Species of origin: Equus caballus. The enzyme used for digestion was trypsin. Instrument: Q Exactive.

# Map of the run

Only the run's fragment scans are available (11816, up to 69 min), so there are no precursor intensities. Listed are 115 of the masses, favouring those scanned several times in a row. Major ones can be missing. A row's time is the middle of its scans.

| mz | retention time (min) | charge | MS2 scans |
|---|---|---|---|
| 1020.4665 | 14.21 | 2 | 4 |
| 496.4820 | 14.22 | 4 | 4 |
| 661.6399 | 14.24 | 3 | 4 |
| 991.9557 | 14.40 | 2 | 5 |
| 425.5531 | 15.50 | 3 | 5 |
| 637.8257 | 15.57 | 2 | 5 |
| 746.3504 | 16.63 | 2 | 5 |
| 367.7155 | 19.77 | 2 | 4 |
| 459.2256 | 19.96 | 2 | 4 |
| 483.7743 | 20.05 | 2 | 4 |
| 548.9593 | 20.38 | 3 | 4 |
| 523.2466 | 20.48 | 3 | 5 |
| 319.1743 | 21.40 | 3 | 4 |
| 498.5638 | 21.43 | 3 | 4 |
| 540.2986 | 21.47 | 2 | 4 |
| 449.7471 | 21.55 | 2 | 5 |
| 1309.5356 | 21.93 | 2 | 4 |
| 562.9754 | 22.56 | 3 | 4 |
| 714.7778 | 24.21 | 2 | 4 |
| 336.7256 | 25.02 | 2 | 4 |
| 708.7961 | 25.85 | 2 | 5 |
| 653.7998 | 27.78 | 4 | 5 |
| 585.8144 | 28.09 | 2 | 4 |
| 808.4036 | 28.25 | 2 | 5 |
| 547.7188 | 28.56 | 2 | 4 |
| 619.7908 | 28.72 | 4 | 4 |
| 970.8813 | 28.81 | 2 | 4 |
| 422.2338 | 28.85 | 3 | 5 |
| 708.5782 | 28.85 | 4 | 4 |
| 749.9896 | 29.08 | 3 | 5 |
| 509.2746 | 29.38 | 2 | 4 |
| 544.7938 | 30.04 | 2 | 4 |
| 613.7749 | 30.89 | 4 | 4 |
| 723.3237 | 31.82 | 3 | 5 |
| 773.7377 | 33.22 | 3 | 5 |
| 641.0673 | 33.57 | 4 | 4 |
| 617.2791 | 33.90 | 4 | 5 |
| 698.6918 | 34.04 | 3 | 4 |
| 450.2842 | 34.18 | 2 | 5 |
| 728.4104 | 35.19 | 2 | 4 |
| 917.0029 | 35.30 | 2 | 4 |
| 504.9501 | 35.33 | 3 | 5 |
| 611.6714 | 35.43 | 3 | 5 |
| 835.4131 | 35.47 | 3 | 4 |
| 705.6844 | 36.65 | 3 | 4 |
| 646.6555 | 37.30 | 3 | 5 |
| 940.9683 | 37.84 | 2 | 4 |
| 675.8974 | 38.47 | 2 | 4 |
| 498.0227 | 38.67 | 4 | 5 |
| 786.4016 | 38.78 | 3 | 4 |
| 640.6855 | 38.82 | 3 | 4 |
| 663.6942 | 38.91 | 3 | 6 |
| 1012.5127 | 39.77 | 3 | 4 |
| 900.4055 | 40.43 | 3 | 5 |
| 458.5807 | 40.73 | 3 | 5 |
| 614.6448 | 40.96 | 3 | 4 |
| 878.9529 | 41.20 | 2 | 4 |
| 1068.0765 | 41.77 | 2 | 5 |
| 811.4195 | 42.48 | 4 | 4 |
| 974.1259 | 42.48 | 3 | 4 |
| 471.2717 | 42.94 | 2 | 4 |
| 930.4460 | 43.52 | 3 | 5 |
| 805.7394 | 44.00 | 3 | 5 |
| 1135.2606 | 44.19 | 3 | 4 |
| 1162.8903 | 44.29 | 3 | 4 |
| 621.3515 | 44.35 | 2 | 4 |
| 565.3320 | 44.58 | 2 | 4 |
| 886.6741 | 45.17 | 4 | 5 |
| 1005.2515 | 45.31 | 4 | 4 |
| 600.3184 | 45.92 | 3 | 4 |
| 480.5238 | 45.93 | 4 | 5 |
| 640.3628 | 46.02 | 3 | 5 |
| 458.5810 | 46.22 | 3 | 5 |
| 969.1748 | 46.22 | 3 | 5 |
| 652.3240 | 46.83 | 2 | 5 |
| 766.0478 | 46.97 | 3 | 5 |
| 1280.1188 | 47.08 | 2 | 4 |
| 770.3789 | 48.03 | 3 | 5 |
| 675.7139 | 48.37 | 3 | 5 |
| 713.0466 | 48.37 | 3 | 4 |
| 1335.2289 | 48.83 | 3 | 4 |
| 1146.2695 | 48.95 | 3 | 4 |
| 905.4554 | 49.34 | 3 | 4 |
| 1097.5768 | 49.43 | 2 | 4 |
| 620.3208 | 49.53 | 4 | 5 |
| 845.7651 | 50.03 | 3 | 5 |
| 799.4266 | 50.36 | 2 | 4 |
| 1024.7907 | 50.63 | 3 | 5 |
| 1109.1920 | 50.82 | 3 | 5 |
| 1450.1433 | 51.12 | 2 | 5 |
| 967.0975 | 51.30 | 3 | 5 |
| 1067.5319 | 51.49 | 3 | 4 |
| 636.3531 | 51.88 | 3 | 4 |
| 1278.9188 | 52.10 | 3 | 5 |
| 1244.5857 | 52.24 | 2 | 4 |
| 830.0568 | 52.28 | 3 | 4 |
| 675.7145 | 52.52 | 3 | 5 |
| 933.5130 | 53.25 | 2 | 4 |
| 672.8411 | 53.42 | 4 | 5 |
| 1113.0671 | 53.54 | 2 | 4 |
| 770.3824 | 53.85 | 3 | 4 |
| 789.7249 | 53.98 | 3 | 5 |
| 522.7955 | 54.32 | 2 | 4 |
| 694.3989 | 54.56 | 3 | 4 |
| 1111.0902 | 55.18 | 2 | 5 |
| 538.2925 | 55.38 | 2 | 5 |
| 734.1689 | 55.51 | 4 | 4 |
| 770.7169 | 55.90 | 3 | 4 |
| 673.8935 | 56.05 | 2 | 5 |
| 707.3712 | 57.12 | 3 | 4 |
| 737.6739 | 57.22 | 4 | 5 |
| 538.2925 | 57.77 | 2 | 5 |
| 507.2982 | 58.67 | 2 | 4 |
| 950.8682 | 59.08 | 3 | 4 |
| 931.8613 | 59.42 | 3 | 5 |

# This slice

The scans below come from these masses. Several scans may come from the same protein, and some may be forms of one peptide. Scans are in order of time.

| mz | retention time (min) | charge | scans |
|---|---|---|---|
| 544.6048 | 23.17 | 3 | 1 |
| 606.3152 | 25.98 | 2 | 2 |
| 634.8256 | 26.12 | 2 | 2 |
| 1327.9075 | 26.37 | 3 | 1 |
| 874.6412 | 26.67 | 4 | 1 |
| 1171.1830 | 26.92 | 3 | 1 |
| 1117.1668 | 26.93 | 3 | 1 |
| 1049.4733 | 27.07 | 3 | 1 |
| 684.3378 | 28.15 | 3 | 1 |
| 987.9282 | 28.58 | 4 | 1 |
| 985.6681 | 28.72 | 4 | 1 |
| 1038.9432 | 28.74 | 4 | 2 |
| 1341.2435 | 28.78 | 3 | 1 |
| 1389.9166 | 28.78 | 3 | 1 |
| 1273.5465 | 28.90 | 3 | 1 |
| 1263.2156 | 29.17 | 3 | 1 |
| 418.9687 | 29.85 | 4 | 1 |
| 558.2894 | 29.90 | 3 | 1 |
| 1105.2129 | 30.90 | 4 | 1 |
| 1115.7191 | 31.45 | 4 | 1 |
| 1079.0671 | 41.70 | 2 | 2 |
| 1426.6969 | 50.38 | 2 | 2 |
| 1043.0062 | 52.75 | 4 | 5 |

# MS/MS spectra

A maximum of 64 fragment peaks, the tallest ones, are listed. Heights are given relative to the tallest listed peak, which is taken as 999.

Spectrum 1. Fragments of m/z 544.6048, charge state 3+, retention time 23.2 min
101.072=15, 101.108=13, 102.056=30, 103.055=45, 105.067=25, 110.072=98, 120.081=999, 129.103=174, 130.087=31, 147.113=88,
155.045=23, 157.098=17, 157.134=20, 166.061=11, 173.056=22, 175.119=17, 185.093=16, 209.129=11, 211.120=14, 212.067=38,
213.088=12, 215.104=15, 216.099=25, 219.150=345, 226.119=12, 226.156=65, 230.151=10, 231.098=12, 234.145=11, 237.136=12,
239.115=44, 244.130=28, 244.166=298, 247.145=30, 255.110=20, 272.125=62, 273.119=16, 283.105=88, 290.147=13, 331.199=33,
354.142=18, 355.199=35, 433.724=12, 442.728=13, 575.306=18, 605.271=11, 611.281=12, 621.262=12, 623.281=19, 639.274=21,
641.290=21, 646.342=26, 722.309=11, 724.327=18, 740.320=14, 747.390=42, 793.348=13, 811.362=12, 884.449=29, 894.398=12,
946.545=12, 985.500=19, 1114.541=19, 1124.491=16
Ion assignments: {"147.113": "y1", "244.166": "y2", "575.306": "y5", "646.342": "y6", "747.390": "y7", "884.449": "y8", "442.728": "y8(2+)", "985.500": "y9", "1114.541": "y10", "247.145": "b2", "129.103": "y1-H2O", "130.087": "y1-NH3", "226.156": "y2-H2O", "355.199": "y3-H2O", "433.724": "y8-H2O(2+)", "219.150": "a2", "157.098": "GV internal", "173.056": "DG internal", "211.120": "TH-CO internal", "213.088": "ET-H2O internal", "215.104": "VD internal", "231.098": "ET internal", "239.115": "TH internal", "272.125": "VDG internal", "101.108": "immonium K", "102.056": "immonium E", "110.072": "immonium H", "120.081": "immonium F"}
Putative peptide: FVDGVETHTATTEPK, very strong
From: Immunoglobulin heavy constant mu (IGHM, H9GZQ9)

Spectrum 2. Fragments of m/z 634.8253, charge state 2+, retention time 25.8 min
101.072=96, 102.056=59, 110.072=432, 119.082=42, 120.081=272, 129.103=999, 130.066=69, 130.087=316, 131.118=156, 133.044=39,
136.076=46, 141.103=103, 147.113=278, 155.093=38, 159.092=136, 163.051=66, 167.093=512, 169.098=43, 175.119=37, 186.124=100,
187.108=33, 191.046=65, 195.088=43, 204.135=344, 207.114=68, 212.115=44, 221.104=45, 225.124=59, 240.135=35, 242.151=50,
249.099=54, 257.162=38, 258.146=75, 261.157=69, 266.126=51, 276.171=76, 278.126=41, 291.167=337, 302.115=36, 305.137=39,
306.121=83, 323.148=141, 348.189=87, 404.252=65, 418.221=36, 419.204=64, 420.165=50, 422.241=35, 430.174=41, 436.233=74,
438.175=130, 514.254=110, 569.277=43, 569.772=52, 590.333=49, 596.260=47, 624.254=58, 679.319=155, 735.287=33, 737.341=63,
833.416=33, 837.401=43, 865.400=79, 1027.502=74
Ion assignments: {"147.113": "y1", "204.135": "y2", "291.167": "y3", "404.252": "y4", "590.333": "y5", "833.416": "y7", "1027.502": "y8", "514.254": "y8(2+)", "242.151": "b2", "436.233": "b3", "679.319": "b5", "865.400": "b6", "129.103": "y1-H2O", "130.087": "y1-NH3", "186.124": "y2-H2O", "187.108": "y2-NH3", "569.277": "y9-H2O(2+)", "569.772": "y9-NH3(2+)", "225.124": "b2-NH3", "418.221": "b3-H2O", "419.204": "b3-NH3", "837.401": "a6", "240.135": "LSG-H2O internal", "258.146": "LSG internal", "430.174": "QDW internal", "438.175": "H[Carbamidomethyl]QD internal", "624.254": "H[Carbamidomethyl]QDW internal", "101.072": "immonium Q", "110.072": "immonium H", "159.092": "immonium W"}
Putative peptide: IQH[Carbamidomethyl]QDWLSGK, strong
From: Immunoglobulin heavy constant mu (IGHM, H9GZQ9)

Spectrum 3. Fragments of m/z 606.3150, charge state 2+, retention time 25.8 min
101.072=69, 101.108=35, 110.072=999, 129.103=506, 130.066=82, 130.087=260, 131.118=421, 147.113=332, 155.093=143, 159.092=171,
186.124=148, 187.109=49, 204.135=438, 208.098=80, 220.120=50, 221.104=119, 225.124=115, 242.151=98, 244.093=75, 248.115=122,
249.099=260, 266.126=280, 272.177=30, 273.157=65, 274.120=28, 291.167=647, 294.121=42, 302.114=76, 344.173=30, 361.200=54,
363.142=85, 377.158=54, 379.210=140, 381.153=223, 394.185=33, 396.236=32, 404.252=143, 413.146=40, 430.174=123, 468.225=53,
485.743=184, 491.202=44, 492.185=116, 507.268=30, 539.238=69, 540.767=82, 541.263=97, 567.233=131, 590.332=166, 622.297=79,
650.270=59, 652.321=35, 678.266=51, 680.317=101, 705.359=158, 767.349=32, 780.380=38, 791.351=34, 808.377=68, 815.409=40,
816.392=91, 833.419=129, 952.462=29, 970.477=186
Against scan 2, this peptide measures about 57.02 Da lighter. Shared peaks include scan 2's b2, y1, y2, y3, y4, y5 and y7. Shifted by that mass, divided by the ion's charge: that scan's b3 to 379.210, b5 to 622.297, b6 to 808.377, y8 to 970.477, y8(2+) to 485.743.
Ion assignments: {"147.113": "y1", "204.135": "y2", "291.167": "y3", "404.252": "y4", "590.332": "y5", "705.359": "y6", "833.419": "y7", "970.477": "y8", "485.743": "y8(2+)", "242.151": "b2", "379.210": "b3", "507.268": "b4", "622.297": "b5", "808.377": "b6", "129.103": "y1-H2O", "130.087": "y1-NH3", "186.124": "y2-H2O", "187.109": "y2-NH3", "273.157": "y3-H2O", "815.409": "y7-H2O", "816.392": "y7-NH3", "952.462": "y8-H2O", "540.767": "y9-H2O(2+)", "541.263": "y9-NH3(2+)", "225.124": "b2-NH3", "361.200": "b3-H2O", "791.351": "b6-NH3", "780.380": "a6", "244.093": "QD internal", "266.126": "QH internal", "274.120": "DW-CO internal", "302.114": "DW internal", "381.153": "HQD internal", "394.185": "QHQ internal", "430.174": "QDW internal", "567.233": "HQDW internal", "101.072": "immonium Q", "101.108": "immonium K", "110.072": "immonium H", "159.092": "immonium W"}
Putative peptide: IQHQDWLSGK, very strong
From: Immunoglobulin heavy constant mu (IGHM, H9GZQ9)

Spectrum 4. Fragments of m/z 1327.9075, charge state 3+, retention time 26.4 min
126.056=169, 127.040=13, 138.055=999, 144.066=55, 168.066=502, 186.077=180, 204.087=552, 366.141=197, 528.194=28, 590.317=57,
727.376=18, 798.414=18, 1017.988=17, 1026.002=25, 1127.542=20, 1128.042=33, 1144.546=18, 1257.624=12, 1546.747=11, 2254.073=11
Ion assignments: {"590.317": "y6", "727.376": "y7", "798.414": "y8", "1144.546": "y11", "1257.624": "y12", "138.055": "ox HexNAc fragment", "144.066": "ox HexNAc fragment", "168.066": "ox HexNAc-2H2O", "186.077": "ox HexNAc-H2O", "204.087": "ox HexNAc", "366.141": "ox HexHexNAc", "528.194": "ox Hex2HexNAc", "1026.002": "Y0(2+)", "1127.542": "Y1(2+)", "2254.073": "Y1", "1128.042": "Y1(2+) iso1"}
Putative peptide: SSLNQTYIC[Carbamidomethyl]SVAHPASSTK carrying about 1931 Da of N-glycan of unsettled composition, strong
From: Immunoglobulin heavy constant mu (IGHM, H9GZQ9)

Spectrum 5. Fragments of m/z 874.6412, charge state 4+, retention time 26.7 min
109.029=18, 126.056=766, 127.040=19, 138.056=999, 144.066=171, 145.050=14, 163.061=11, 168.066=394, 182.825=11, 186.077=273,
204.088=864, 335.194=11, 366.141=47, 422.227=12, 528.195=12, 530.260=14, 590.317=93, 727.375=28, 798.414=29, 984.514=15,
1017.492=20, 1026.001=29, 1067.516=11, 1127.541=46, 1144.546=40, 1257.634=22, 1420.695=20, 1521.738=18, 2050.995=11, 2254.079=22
Ion assignments: {"335.194": "y3", "422.227": "y4", "590.317": "y6", "727.375": "y7", "798.414": "y8", "984.514": "y10", "1144.546": "y11", "1257.634": "y12", "1420.695": "y13", "1521.738": "y14", "530.260": "b5", "138.056": "ox HexNAc fragment", "144.066": "ox HexNAc fragment", "168.066": "ox HexNAc-2H2O", "186.077": "ox HexNAc-H2O", "204.088": "ox HexNAc", "366.141": "ox HexHexNAc", "528.195": "ox Hex2HexNAc", "1026.001": "Y0(2+)", "1127.541": "Y1(2+)", "2050.995": "Y0", "2254.079": "Y1"}
Putative peptide: SSLNQTYIC[Carbamidomethyl]SVAHPASSTK with an N-glycan of about 1445 Da, composition not settled, strong
From: Immunoglobulin heavy constant mu (IGHM, H9GZQ9)

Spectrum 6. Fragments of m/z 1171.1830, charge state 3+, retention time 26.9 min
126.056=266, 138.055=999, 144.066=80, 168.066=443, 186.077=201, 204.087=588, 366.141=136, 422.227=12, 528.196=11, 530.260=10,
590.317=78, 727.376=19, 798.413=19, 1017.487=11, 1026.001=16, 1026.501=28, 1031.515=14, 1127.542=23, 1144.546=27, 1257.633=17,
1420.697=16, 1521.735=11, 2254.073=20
Ion assignments: {"422.227": "y4", "590.317": "y6", "727.376": "y7", "798.413": "y8", "1144.546": "y11", "1257.633": "y12", "1420.697": "y13", "1521.735": "y14", "530.260": "b5", "138.055": "ox HexNAc fragment", "144.066": "ox HexNAc fragment", "168.066": "ox HexNAc-2H2O", "186.077": "ox HexNAc-H2O", "204.087": "ox HexNAc", "366.141": "ox HexHexNAc", "528.196": "ox Hex2HexNAc", "1026.001": "Y0(2+)", "1127.542": "Y1(2+)", "2254.073": "Y1", "1026.501": "Y0(2+) iso1"}
Putative peptide: SSLN[Glycan:HexNAc4Hex4]QTYIC[Carbamidomethyl]SVAHPASSTK, strong
From: Immunoglobulin heavy constant mu (IGHM, H9GZQ9)

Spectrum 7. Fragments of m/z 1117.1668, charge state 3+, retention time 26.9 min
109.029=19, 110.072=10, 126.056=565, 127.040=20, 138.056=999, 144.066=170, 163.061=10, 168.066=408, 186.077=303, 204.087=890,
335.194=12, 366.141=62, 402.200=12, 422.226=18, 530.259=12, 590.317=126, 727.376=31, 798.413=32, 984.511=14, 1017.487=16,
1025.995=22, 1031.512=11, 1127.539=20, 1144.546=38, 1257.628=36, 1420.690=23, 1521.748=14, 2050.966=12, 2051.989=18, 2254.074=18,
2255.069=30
Ion assignments: {"335.194": "y3", "422.226": "y4", "590.317": "y6", "727.376": "y7", "798.413": "y8", "984.511": "y10", "1144.546": "y11", "1257.628": "y12", "1420.690": "y13", "1521.748": "y14", "402.200": "b4", "530.259": "b5", "138.056": "ox HexNAc fragment", "144.066": "ox HexNAc fragment", "168.066": "ox HexNAc-2H2O", "186.077": "ox HexNAc-H2O", "204.087": "ox HexNAc", "366.141": "ox HexHexNAc", "1025.995": "Y0(2+)", "1127.539": "Y1(2+)", "2254.074": "Y1", "110.072": "immonium H", "2255.069": "Y1 iso1"}
Putative peptide: SSLNQTYIC[Carbamidomethyl]SVAHPASSTK carrying about 1298 Da of N-glycan of unsettled composition, strong
From: Immunoglobulin heavy constant mu (IGHM, H9GZQ9)

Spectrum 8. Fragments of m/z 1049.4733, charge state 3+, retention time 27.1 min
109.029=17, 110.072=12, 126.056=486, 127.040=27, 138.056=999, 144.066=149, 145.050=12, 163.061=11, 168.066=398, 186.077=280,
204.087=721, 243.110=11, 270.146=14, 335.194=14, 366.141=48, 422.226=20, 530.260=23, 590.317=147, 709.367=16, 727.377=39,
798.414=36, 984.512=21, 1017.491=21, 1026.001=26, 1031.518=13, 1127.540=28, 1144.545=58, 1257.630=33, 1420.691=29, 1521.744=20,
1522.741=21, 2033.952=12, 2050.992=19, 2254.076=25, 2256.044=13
Ion assignments: {"335.194": "y3", "422.226": "y4", "590.317": "y6", "727.377": "y7", "798.414": "y8", "984.512": "y10", "1144.545": "y11", "1257.630": "y12", "1420.691": "y13", "1521.744": "y14", "530.260": "b5", "709.367": "y7-H2O", "270.146": "b3-H2O", "138.056": "ox HexNAc fragment", "144.066": "ox HexNAc fragment", "168.066": "ox HexNAc-2H2O", "186.077": "ox HexNAc-H2O", "204.087": "ox HexNAc", "366.141": "ox HexHexNAc", "1026.001": "Y0(2+)", "1127.540": "Y1(2+)", "2050.992": "Y0", "2254.076": "Y1", "243.110": "NQ internal", "110.072": "immonium H", "1522.741": "y14 iso1"}
Putative peptide: SSLNQTYIC[Carbamidomethyl]SVAHPASSTK, glycosylated (about 1095 Da of glycan, composition uncertain), strong
From: Immunoglobulin heavy constant mu (IGHM, H9GZQ9)

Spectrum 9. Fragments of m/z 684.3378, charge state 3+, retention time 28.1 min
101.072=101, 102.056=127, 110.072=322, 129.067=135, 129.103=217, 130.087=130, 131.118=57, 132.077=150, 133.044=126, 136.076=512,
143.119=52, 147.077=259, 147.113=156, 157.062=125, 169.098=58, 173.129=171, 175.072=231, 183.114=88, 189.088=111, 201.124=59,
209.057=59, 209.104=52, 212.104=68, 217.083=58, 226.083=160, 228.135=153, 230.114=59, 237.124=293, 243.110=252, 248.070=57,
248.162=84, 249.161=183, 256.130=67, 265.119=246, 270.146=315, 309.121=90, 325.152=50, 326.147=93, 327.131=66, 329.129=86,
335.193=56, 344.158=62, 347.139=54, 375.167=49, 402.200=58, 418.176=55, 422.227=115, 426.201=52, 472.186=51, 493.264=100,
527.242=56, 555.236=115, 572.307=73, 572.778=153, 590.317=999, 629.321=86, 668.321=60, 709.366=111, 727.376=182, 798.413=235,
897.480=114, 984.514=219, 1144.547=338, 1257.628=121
Ion assignments: {"147.113": "y1", "248.162": "y2", "335.193": "y3", "422.227": "y4", "493.264": "y5", "590.317": "y6", "727.376": "y7", "798.413": "y8", "897.480": "y9", "984.514": "y10", "1144.547": "y11", "572.778": "y11(2+)", "1257.628": "y12", "629.321": "y12(2+)", "175.072": "b2", "402.200": "b4", "129.103": "y1-H2O", "130.087": "y1-NH3", "572.307": "y6-H2O", "709.366": "y7-H2O", "157.062": "b2-H2O", "270.146": "b3-H2O", "147.077": "a2", "169.098": "PA internal", "173.129": "SL-CO internal", "183.114": "SL-H2O internal", "189.088": "ST internal", "201.124": "SL internal", "209.104": "AH internal", "212.104": "QT-H2O internal", "228.135": "LN internal", "230.114": "QT internal", "237.124": "TY-CO internal", "243.110": "NQ internal", "248.070": "C[Carbamidomethyl]S internal", "256.130": "PAS internal", "265.119": "TY internal", "326.147": "NQT-H2O internal", "329.129": "C[Carbamidomethyl]SV-H2O internal", "344.158": "NQT internal", "347.139": "C[Carbamidomethyl]SV internal", "418.176": "C[Carbamidomethyl]SVA internal", "101.072": "immonium Q", "110.072": "immonium H", "133.044": "immonium C(cam)", "136.076": "immonium Y"}
Putative peptide: SSLNQTYIC[Carbamidomethyl]SVAHPASSTK, very strong
From: Immunoglobulin heavy constant mu (IGHM, H9GZQ9)

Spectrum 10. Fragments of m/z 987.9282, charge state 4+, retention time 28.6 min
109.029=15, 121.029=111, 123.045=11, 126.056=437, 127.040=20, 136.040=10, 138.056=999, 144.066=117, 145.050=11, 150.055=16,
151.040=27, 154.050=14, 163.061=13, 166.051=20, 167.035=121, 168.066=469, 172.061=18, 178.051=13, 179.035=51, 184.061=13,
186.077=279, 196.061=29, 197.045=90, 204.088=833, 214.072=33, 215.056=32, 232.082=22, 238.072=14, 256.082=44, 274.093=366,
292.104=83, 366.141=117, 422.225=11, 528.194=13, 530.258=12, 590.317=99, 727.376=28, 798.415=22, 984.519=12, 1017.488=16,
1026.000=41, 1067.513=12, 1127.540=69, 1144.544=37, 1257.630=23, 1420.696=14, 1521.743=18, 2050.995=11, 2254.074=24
Ion assignments: {"422.225": "y4", "590.317": "y6", "727.376": "y7", "798.415": "y8", "984.519": "y10", "1144.544": "y11", "1257.630": "y12", "1420.696": "y13", "1521.743": "y14", "530.258": "b5", "138.056": "ox HexNAc fragment", "144.066": "ox HexNAc fragment", "168.066": "ox HexNAc-2H2O", "186.077": "ox HexNAc-H2O", "204.088": "ox HexNAc", "274.093": "ox NeuAc-H2O", "292.104": "ox NeuAc", "366.141": "ox HexHexNAc", "528.194": "ox Hex2HexNAc", "1026.000": "Y0(2+)", "1127.540": "Y1(2+)", "2050.995": "Y0", "2254.074": "Y1"}
Putative peptide: SSLNQTYIC[Carbamidomethyl]SVAHPASSTK, glycosylated (about 1898 Da of glycan, composition uncertain), strong
From: Immunoglobulin heavy constant mu (IGHM, H9GZQ9)

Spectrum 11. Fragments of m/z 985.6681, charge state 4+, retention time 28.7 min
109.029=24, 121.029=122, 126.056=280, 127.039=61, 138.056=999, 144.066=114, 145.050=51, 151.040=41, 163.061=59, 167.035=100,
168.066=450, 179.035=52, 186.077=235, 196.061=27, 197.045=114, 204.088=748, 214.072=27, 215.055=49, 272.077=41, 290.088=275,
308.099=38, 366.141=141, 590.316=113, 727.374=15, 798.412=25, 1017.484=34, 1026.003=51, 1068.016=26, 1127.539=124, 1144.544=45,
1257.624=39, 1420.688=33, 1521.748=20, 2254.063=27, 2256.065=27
Ion assignments: {"590.316": "y6", "727.374": "y7", "798.412": "y8", "1144.544": "y11", "1257.624": "y12", "1420.688": "y13", "1521.748": "y14", "138.056": "ox HexNAc fragment", "144.066": "ox HexNAc fragment", "168.066": "ox HexNAc-2H2O", "186.077": "ox HexNAc-H2O", "204.088": "ox HexNAc", "290.088": "ox NeuGc-H2O", "308.099": "ox NeuGc", "366.141": "ox HexHexNAc", "1026.003": "Y0(2+)", "1127.539": "Y1(2+)", "2254.063": "Y1"}
Putative peptide: SSLN[Glycan:HexNAc3Hex6NeuGc1]QTYIC[Carbamidomethyl]SVAHPASSTK, strong
From: Immunoglobulin heavy constant mu (IGHM, H9GZQ9)

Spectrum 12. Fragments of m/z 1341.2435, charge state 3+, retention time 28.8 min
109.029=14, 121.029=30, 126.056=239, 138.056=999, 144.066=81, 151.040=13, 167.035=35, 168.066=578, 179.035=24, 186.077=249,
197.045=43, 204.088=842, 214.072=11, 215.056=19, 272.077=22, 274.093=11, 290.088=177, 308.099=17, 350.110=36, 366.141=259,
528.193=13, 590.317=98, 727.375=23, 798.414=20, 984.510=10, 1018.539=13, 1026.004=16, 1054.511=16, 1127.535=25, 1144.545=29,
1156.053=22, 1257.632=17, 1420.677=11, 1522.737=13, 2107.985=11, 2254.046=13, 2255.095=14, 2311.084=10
Ion assignments: -
Putative peptide: no confident match

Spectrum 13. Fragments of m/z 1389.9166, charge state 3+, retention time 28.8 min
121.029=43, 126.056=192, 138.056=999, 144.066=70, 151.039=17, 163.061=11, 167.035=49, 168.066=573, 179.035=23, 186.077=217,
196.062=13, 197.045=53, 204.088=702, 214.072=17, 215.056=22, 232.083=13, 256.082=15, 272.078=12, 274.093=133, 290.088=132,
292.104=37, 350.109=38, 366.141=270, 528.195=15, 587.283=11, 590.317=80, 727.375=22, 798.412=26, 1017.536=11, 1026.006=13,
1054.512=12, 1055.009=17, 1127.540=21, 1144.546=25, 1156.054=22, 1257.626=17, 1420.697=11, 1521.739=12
Ion assignments: {"590.317": "y6", "727.375": "y7", "798.412": "y8", "1144.546": "y11", "1257.626": "y12", "1420.697": "y13", "1521.739": "y14", "138.056": "ox HexNAc fragment", "144.066": "ox HexNAc fragment", "168.066": "ox HexNAc-2H2O", "186.077": "ox HexNAc-H2O", "204.088": "ox HexNAc", "274.093": "ox NeuAc-H2O", "292.104": "ox NeuAc", "366.141": "ox HexHexNAc", "528.195": "ox Hex2HexNAc", "1026.006": "Y0(2+)", "1127.540": "Y1(2+)"}
Putative peptide: SSLN[Glycan:HexNAc5Hex5NeuAc1]QTYIC[Carbamidomethyl]SVAHPASSTK, strong
From: Immunoglobulin heavy constant mu (IGHM, H9GZQ9)

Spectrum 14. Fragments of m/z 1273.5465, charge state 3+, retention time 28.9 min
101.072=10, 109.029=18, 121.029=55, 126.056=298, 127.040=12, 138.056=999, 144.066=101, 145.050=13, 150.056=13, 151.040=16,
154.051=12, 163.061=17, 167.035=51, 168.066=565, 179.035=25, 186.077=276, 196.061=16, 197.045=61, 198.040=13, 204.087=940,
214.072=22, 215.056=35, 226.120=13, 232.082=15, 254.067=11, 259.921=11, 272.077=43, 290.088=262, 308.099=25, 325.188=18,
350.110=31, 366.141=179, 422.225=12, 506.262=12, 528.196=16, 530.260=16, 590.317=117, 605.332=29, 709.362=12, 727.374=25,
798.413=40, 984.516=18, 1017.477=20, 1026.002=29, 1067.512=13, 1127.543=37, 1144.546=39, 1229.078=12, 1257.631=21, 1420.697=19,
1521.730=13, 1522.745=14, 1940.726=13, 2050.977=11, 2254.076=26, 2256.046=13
Ion assignments: {"422.225": "y4", "590.317": "y6", "727.374": "y7", "798.413": "y8", "984.516": "y10", "1144.546": "y11", "1257.631": "y12", "1420.697": "y13", "1521.730": "y14", "530.260": "b5", "709.362": "y7-H2O", "138.056": "ox HexNAc fragment", "144.066": "ox HexNAc fragment", "168.066": "ox HexNAc-2H2O", "186.077": "ox HexNAc-H2O", "204.087": "ox HexNAc", "290.088": "ox NeuGc-H2O", "308.099": "ox NeuGc", "366.141": "ox HexHexNAc", "528.196": "ox Hex2HexNAc", "1026.002": "Y0(2+)", "1127.543": "Y1(2+)", "1229.078": "Y2(2+)", "2050.977": "Y0", "2254.076": "Y1", "506.262": "QTYI internal", "101.072": "immonium Q", "1522.745": "y14 iso1"}
Putative peptide: SSLN[Glycan:HexNAc4Hex4NeuGc1]QTYIC[Carbamidomethyl]SVAHPASSTK, strong
From: Immunoglobulin heavy constant mu (IGHM, H9GZQ9)

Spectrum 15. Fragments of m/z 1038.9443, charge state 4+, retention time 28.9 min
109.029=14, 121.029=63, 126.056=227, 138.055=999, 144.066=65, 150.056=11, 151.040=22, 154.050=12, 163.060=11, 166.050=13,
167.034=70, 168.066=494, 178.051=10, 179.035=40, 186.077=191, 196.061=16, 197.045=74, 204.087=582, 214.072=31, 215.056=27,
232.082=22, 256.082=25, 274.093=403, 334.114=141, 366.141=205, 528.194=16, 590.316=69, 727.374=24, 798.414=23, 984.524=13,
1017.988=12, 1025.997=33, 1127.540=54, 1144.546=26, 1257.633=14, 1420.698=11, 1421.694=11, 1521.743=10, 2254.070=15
Ion assignments: {"590.316": "y6", "727.374": "y7", "798.414": "y8", "984.524": "y10", "1144.546": "y11", "1257.633": "y12", "1420.698": "y13", "1521.743": "y14", "138.055": "ox HexNAc fragment", "144.066": "ox HexNAc fragment", "168.066": "ox HexNAc-2H2O", "186.077": "ox HexNAc-H2O", "204.087": "ox HexNAc", "366.141": "ox HexHexNAc", "528.194": "ox Hex2HexNAc", "1025.997": "Y0(2+)", "1127.540": "Y1(2+)", "2254.070": "Y1", "1421.694": "y13 iso1"}
Putative peptide: SSLNQTYIC[Carbamidomethyl]SVAHPASSTK, glycosylated (about 2102 Da of glycan, composition uncertain), strong
From: Immunoglobulin heavy constant mu (IGHM, H9GZQ9)

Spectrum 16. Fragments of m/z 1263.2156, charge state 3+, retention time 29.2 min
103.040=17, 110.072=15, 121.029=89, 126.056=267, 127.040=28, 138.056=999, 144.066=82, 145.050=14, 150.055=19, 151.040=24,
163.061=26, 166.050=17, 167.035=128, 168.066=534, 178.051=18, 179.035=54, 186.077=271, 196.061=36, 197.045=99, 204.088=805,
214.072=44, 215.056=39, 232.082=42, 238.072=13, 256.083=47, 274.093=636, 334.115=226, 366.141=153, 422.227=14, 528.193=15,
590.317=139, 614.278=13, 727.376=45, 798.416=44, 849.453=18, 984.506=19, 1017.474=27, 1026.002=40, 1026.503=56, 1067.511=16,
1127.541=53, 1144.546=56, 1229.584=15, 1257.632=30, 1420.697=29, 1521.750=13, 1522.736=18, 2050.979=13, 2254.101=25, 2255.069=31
Ion assignments: {"422.227": "y4", "590.317": "y6", "727.376": "y7", "798.416": "y8", "984.506": "y10", "1144.546": "y11", "1257.632": "y12", "1420.697": "y13", "1521.750": "y14", "614.278": "b6-NH3", "138.056": "ox HexNAc fragment", "144.066": "ox HexNAc fragment", "168.066": "ox HexNAc-2H2O", "186.077": "ox HexNAc-H2O", "204.088": "ox HexNAc", "366.141": "ox HexHexNAc", "528.193": "ox Hex2HexNAc", "1026.002": "Y0(2+)", "1127.541": "Y1(2+)", "2050.979": "Y0", "110.072": "immonium H", "1026.503": "Y0(2+) iso1"}
Putative peptide: SSLNQTYIC[Carbamidomethyl]SVAHPASSTK with an N-glycan of about 1737 Da, composition not settled, strong
From: Immunoglobulin heavy constant mu (IGHM, H9GZQ9)

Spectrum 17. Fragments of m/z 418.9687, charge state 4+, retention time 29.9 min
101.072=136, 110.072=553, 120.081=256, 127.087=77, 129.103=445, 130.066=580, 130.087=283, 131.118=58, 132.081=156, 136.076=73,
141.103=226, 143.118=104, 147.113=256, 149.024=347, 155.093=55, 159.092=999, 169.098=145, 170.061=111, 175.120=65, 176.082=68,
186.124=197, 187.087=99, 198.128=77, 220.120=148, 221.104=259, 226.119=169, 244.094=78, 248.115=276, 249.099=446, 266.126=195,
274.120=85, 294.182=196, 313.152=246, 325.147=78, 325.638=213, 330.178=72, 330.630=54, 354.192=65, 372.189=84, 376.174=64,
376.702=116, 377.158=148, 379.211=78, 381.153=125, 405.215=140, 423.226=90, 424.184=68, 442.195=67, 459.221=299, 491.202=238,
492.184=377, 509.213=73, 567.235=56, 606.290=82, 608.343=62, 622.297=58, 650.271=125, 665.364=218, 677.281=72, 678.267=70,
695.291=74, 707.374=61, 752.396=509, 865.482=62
Compared with scan 3, this peptide measures about 461.23 Da heavier. Shared peaks include that scan's b3, b5 and y1. Shifted by that mass: that scan's y2 to 665.364 (y5 here), y3 to 752.396 (y6 here), y4 to 865.482 (y7 here).
Ion assignments: {"147.113": "y1", "294.182": "y2", "423.226": "y3", "608.343": "y4", "665.364": "y5", "752.396": "y6", "376.702": "y6(2+)", "865.482": "y7", "379.211": "b3", "622.297": "b5", "129.103": "y1-H2O", "130.087": "y1-NH3", "405.215": "y3-H2O", "330.178": "SGK[Carbamidomethyl] internal", "372.189": "GK[Carbamidomethyl]E internal", "381.153": "HQD internal", "459.221": "SGK[Carbamidomethyl]E internal", "509.213": "QHQD internal", "567.235": "HQDW internal", "101.072": "immonium Q", "110.072": "immonium H", "120.081": "immonium F", "159.092": "immonium W"}
Putative peptide: IQHQDWLSGK[Carbamidomethyl]EFK, moderate
From: Immunoglobulin heavy constant mu (IGHM, H9GZQ9), if the peptide is right

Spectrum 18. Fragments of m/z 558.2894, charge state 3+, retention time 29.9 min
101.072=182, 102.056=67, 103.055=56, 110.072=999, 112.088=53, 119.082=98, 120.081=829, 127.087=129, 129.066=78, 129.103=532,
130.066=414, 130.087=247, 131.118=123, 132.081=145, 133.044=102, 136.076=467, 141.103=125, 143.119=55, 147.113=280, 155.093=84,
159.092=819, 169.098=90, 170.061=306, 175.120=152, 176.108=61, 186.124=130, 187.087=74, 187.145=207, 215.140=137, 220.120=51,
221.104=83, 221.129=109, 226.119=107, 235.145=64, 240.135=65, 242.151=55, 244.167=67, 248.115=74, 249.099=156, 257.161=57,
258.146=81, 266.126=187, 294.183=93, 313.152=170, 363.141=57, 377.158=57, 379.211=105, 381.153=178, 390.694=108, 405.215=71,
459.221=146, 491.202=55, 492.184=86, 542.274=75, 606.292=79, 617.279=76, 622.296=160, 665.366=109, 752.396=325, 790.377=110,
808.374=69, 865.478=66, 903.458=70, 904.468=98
Compared with scan 3, this peptide measures about 461.23 Da heavier. Recurring here: that scan's b2, b3, b5, b6 and y1. Moved by the same mass: that scan's y2 to 665.366 (y5 here), y3 to 752.396 (y6 here), y4 to 865.478 (y7 here).
Ion assignments: {"147.113": "y1", "294.183": "y2", "665.366": "y5", "752.396": "y6", "865.478": "y7", "242.151": "b2", "379.211": "b3", "622.296": "b5", "808.374": "b6", "129.103": "y1-H2O", "130.087": "y1-NH3", "405.215": "y3-H2O", "903.458": "b7-H2O", "240.135": "LSG-H2O internal", "258.146": "LSG internal", "266.126": "QH internal", "381.153": "HQD internal", "459.221": "SGK[Carbamidomethyl]E internal", "101.072": "immonium Q", "102.056": "immonium E", "110.072": "immonium H", "120.081": "immonium F", "159.092": "immonium W"}
Putative peptide: IQHQDWLSGK[Carbamidomethyl]EFK, moderate / IQHQDWLSGKE[Carbamidomethyl]FK, very weak
Positional isomers that this scan does not fully resolve.
From: Immunoglobulin heavy constant mu (IGHM, H9GZQ9), if the peptide is right

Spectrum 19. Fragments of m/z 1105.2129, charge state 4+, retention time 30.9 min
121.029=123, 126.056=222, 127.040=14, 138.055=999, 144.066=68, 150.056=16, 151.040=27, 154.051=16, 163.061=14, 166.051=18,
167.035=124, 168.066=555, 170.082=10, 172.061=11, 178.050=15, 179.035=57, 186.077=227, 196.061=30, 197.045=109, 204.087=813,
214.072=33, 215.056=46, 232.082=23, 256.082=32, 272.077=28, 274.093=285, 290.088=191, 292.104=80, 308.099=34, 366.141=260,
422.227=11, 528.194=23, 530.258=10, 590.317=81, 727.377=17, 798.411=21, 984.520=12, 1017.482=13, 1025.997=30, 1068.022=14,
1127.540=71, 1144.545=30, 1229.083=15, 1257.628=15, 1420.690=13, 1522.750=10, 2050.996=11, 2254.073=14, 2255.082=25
Ion assignments: {"422.227": "y4", "590.317": "y6", "727.377": "y7", "798.411": "y8", "984.520": "y10", "1144.545": "y11", "1257.628": "y12", "1420.690": "y13", "530.258": "b5", "138.055": "ox HexNAc fragment", "144.066": "ox HexNAc fragment", "168.066": "ox HexNAc-2H2O", "186.077": "ox HexNAc-H2O", "204.087": "ox HexNAc", "274.093": "ox NeuAc-H2O", "292.104": "ox NeuAc", "366.141": "ox HexHexNAc", "528.194": "ox Hex2HexNAc", "1025.997": "Y0(2+)", "1127.540": "Y1(2+)", "1229.083": "Y2(2+)", "2050.996": "Y0", "2254.073": "Y1", "2255.082": "Y1 iso1"}
Putative peptide: SSLNQTYIC[Carbamidomethyl]SVAHPASSTK with an N-glycan of about 2367 Da, composition not settled, strong
From: Immunoglobulin heavy constant mu (IGHM, H9GZQ9)

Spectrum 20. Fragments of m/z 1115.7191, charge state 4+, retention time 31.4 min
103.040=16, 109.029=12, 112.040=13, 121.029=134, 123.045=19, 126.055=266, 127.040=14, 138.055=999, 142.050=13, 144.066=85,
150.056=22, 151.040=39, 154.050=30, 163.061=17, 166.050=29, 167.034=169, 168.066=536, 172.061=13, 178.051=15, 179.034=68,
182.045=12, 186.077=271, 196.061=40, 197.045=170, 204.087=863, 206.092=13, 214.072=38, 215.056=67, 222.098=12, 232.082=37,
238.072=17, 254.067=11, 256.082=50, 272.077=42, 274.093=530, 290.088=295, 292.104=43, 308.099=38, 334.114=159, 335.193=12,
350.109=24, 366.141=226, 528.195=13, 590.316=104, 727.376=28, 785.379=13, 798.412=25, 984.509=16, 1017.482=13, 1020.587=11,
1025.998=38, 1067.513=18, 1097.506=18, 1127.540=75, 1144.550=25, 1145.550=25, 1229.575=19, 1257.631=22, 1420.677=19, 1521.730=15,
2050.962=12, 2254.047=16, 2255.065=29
Ion assignments: {"335.193": "y3", "590.316": "y6", "727.376": "y7", "798.412": "y8", "984.509": "y10", "1144.550": "y11", "1257.631": "y12", "1420.677": "y13", "1521.730": "y14", "138.055": "ox HexNAc fragment", "144.066": "ox HexNAc fragment", "168.066": "ox HexNAc-2H2O", "186.077": "ox HexNAc-H2O", "204.087": "ox HexNAc", "274.093": "ox NeuAc-H2O", "292.104": "ox NeuAc", "366.141": "ox HexHexNAc", "528.195": "ox Hex2HexNAc", "1025.998": "Y0(2+)", "1127.540": "Y1(2+)", "2050.962": "Y0", "2254.047": "Y1", "1145.550": "y11 iso1", "2255.065": "Y1 iso1"}
Putative peptide: SSLNQTYIC[Carbamidomethyl]SVAHPASSTK plus an N-glycan near 2409 Da; its composition is open, strong
From: Immunoglobulin heavy constant mu (IGHM, H9GZQ9)

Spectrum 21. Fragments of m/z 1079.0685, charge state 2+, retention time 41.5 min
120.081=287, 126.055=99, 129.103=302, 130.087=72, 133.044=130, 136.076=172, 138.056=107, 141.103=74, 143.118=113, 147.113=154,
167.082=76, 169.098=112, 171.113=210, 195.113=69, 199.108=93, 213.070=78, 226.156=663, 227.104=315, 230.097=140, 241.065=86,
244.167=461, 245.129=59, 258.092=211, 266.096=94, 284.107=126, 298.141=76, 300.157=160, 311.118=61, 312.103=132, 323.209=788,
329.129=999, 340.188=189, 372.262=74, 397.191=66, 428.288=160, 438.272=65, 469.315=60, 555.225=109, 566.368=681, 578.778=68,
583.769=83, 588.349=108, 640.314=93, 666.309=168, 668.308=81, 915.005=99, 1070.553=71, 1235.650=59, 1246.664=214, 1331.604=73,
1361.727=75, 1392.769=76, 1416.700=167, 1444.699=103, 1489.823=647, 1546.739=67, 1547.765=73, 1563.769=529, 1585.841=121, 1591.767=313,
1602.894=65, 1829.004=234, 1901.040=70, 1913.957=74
Ion assignments: -
Putative peptide: unassigned

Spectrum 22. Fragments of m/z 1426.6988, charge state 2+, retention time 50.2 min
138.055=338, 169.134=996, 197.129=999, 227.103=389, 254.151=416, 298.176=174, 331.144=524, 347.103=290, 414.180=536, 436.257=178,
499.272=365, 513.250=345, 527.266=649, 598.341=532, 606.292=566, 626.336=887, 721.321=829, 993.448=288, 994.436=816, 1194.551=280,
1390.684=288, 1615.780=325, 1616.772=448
Ion assignments: {"606.292": "y5", "721.321": "y6", "994.436": "y8", "1194.551": "y10", "1390.684": "y12", "1616.772": "y14", "197.129": "b2", "513.250": "b5", "626.336": "b6", "169.134": "a2", "598.341": "a6", "227.103": "PE internal", "254.151": "PVG internal", "298.176": "PVT internal", "331.144": "GC[Carbamidomethyl]L internal", "347.103": "C[Carbamidomethyl]DA internal", "414.180": "PVGC[Carbamidomethyl] internal", "527.266": "PVGC[Carbamidomethyl]L internal"}
Putative peptide: VPVGC[Carbamidomethyl]LVSNYFPEPVTVSWN[Deamidated]C[Carbamidomethyl]DALK, strong
From: Immunoglobulin heavy constant mu (IGHM, H9GZQ9)

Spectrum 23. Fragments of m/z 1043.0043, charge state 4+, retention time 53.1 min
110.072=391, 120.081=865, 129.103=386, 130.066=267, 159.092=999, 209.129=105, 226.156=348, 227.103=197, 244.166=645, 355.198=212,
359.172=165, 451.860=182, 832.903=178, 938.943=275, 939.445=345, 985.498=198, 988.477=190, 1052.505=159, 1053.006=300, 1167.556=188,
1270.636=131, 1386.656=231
Ion assignments: {"244.166": "y2", "985.498": "y9", "1270.636": "y12", "226.156": "b2", "355.198": "b3", "832.903": "b15(2+)", "938.943": "b17(2+)", "988.477": "b18(2+)", "1052.505": "b19(2+)", "129.103": "y1-H2O", "209.129": "b2-NH3", "1167.556": "b21-H2O(2+)", "227.103": "PE internal", "110.072": "immonium H", "120.081": "immonium F", "159.092": "immonium W", "939.445": "b17(2+) iso1", "1053.006": "b19(2+) iso1"}
Putative peptide: KPEVTC[Carbamidomethyl]VVVDLGHDDPDVQFTWFVDGVETHTATTEPK, strong
From: Immunoglobulin heavy constant mu (IGHM, H9GZQ9)

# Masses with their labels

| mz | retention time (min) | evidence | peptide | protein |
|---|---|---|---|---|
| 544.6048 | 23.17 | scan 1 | FVDGVETHTATTEPK | IGHM |
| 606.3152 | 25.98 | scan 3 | IQHQDWLSGK | IGHM |
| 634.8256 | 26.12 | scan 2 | IQH[Carbamidomethyl]QDWLSGK | IGHM |
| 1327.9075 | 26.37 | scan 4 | SSLNQTYIC[Carbamidomethyl]SVAHPASSTK with an N-glycan of about 1931 Da, composition not settled | IGHM |
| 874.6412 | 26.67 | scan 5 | SSLNQTYIC[Carbamidomethyl]SVAHPASSTK carrying about 1445 Da of N-glycan of unsettled composition | IGHM |
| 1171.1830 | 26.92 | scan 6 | SSLN[Glycan:HexNAc4Hex4]QTYIC[Carbamidomethyl]SVAHPASSTK | IGHM |
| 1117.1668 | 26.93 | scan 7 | SSLNQTYIC[Carbamidomethyl]SVAHPASSTK, glycosylated (about 1298 Da of glycan, composition uncertain) | IGHM |
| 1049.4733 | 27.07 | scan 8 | SSLNQTYIC[Carbamidomethyl]SVAHPASSTK carrying about 1095 Da of N-glycan of unsettled composition | IGHM |
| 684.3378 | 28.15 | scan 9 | SSLNQTYIC[Carbamidomethyl]SVAHPASSTK | IGHM |
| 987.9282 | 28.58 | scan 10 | SSLNQTYIC[Carbamidomethyl]SVAHPASSTK, glycosylated (about 1898 Da of glycan, composition uncertain) | IGHM |
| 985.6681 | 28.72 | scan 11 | SSLN[Glycan:HexNAc3Hex6NeuGc1]QTYIC[Carbamidomethyl]SVAHPASSTK | IGHM |
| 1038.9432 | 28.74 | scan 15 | SSLNQTYIC[Carbamidomethyl]SVAHPASSTK plus an N-glycan near 2102 Da; its composition is open | IGHM |
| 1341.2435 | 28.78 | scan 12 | unlabelled | - |
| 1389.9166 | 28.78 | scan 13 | SSLN[Glycan:HexNAc5Hex5NeuAc1]QTYIC[Carbamidomethyl]SVAHPASSTK | IGHM |
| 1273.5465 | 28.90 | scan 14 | SSLN[Glycan:HexNAc4Hex4NeuGc1]QTYIC[Carbamidomethyl]SVAHPASSTK | IGHM |
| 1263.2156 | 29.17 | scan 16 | SSLNQTYIC[Carbamidomethyl]SVAHPASSTK carrying about 1737 Da of N-glycan of unsettled composition | IGHM |
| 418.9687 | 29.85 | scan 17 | IQHQDWLSGK[Carbamidomethyl]EFK (uncertain) | IGHM, if the peptide is right |
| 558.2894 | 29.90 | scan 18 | IQHQDWLSGK[Carbamidomethyl]EFK (uncertain) | IGHM, if the peptide is right |
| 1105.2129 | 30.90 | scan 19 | SSLNQTYIC[Carbamidomethyl]SVAHPASSTK plus an N-glycan near 2367 Da; its composition is open | IGHM |
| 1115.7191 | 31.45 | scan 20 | SSLNQTYIC[Carbamidomethyl]SVAHPASSTK, glycosylated (about 2409 Da of glycan, composition uncertain) | IGHM |
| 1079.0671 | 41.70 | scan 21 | unlabelled | - |
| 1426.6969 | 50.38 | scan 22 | VPVGC[Carbamidomethyl]LVSNYFPEPVTVSWN[Deamidated]C[Carbamidomethyl]DALK | IGHM |
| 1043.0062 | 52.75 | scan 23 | KPEVTC[Carbamidomethyl]VVVDLGHDDPDVQFTWFVDGVETHTATTEPK | IGHM |

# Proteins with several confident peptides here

- Scans 1, 2, 3, 4, 5, 6, 7, 8, 9, 10, 11, 13, 14, 15, 16, 19, 20, 22 and 23: 5 peptides of Immunoglobulin heavy constant mu (IGHM, H9GZQ9). These scans cover residues 152-176, 203-221, 263-299 and 315-324 of its 525 residues. Scans 17 and 18 may belong here too.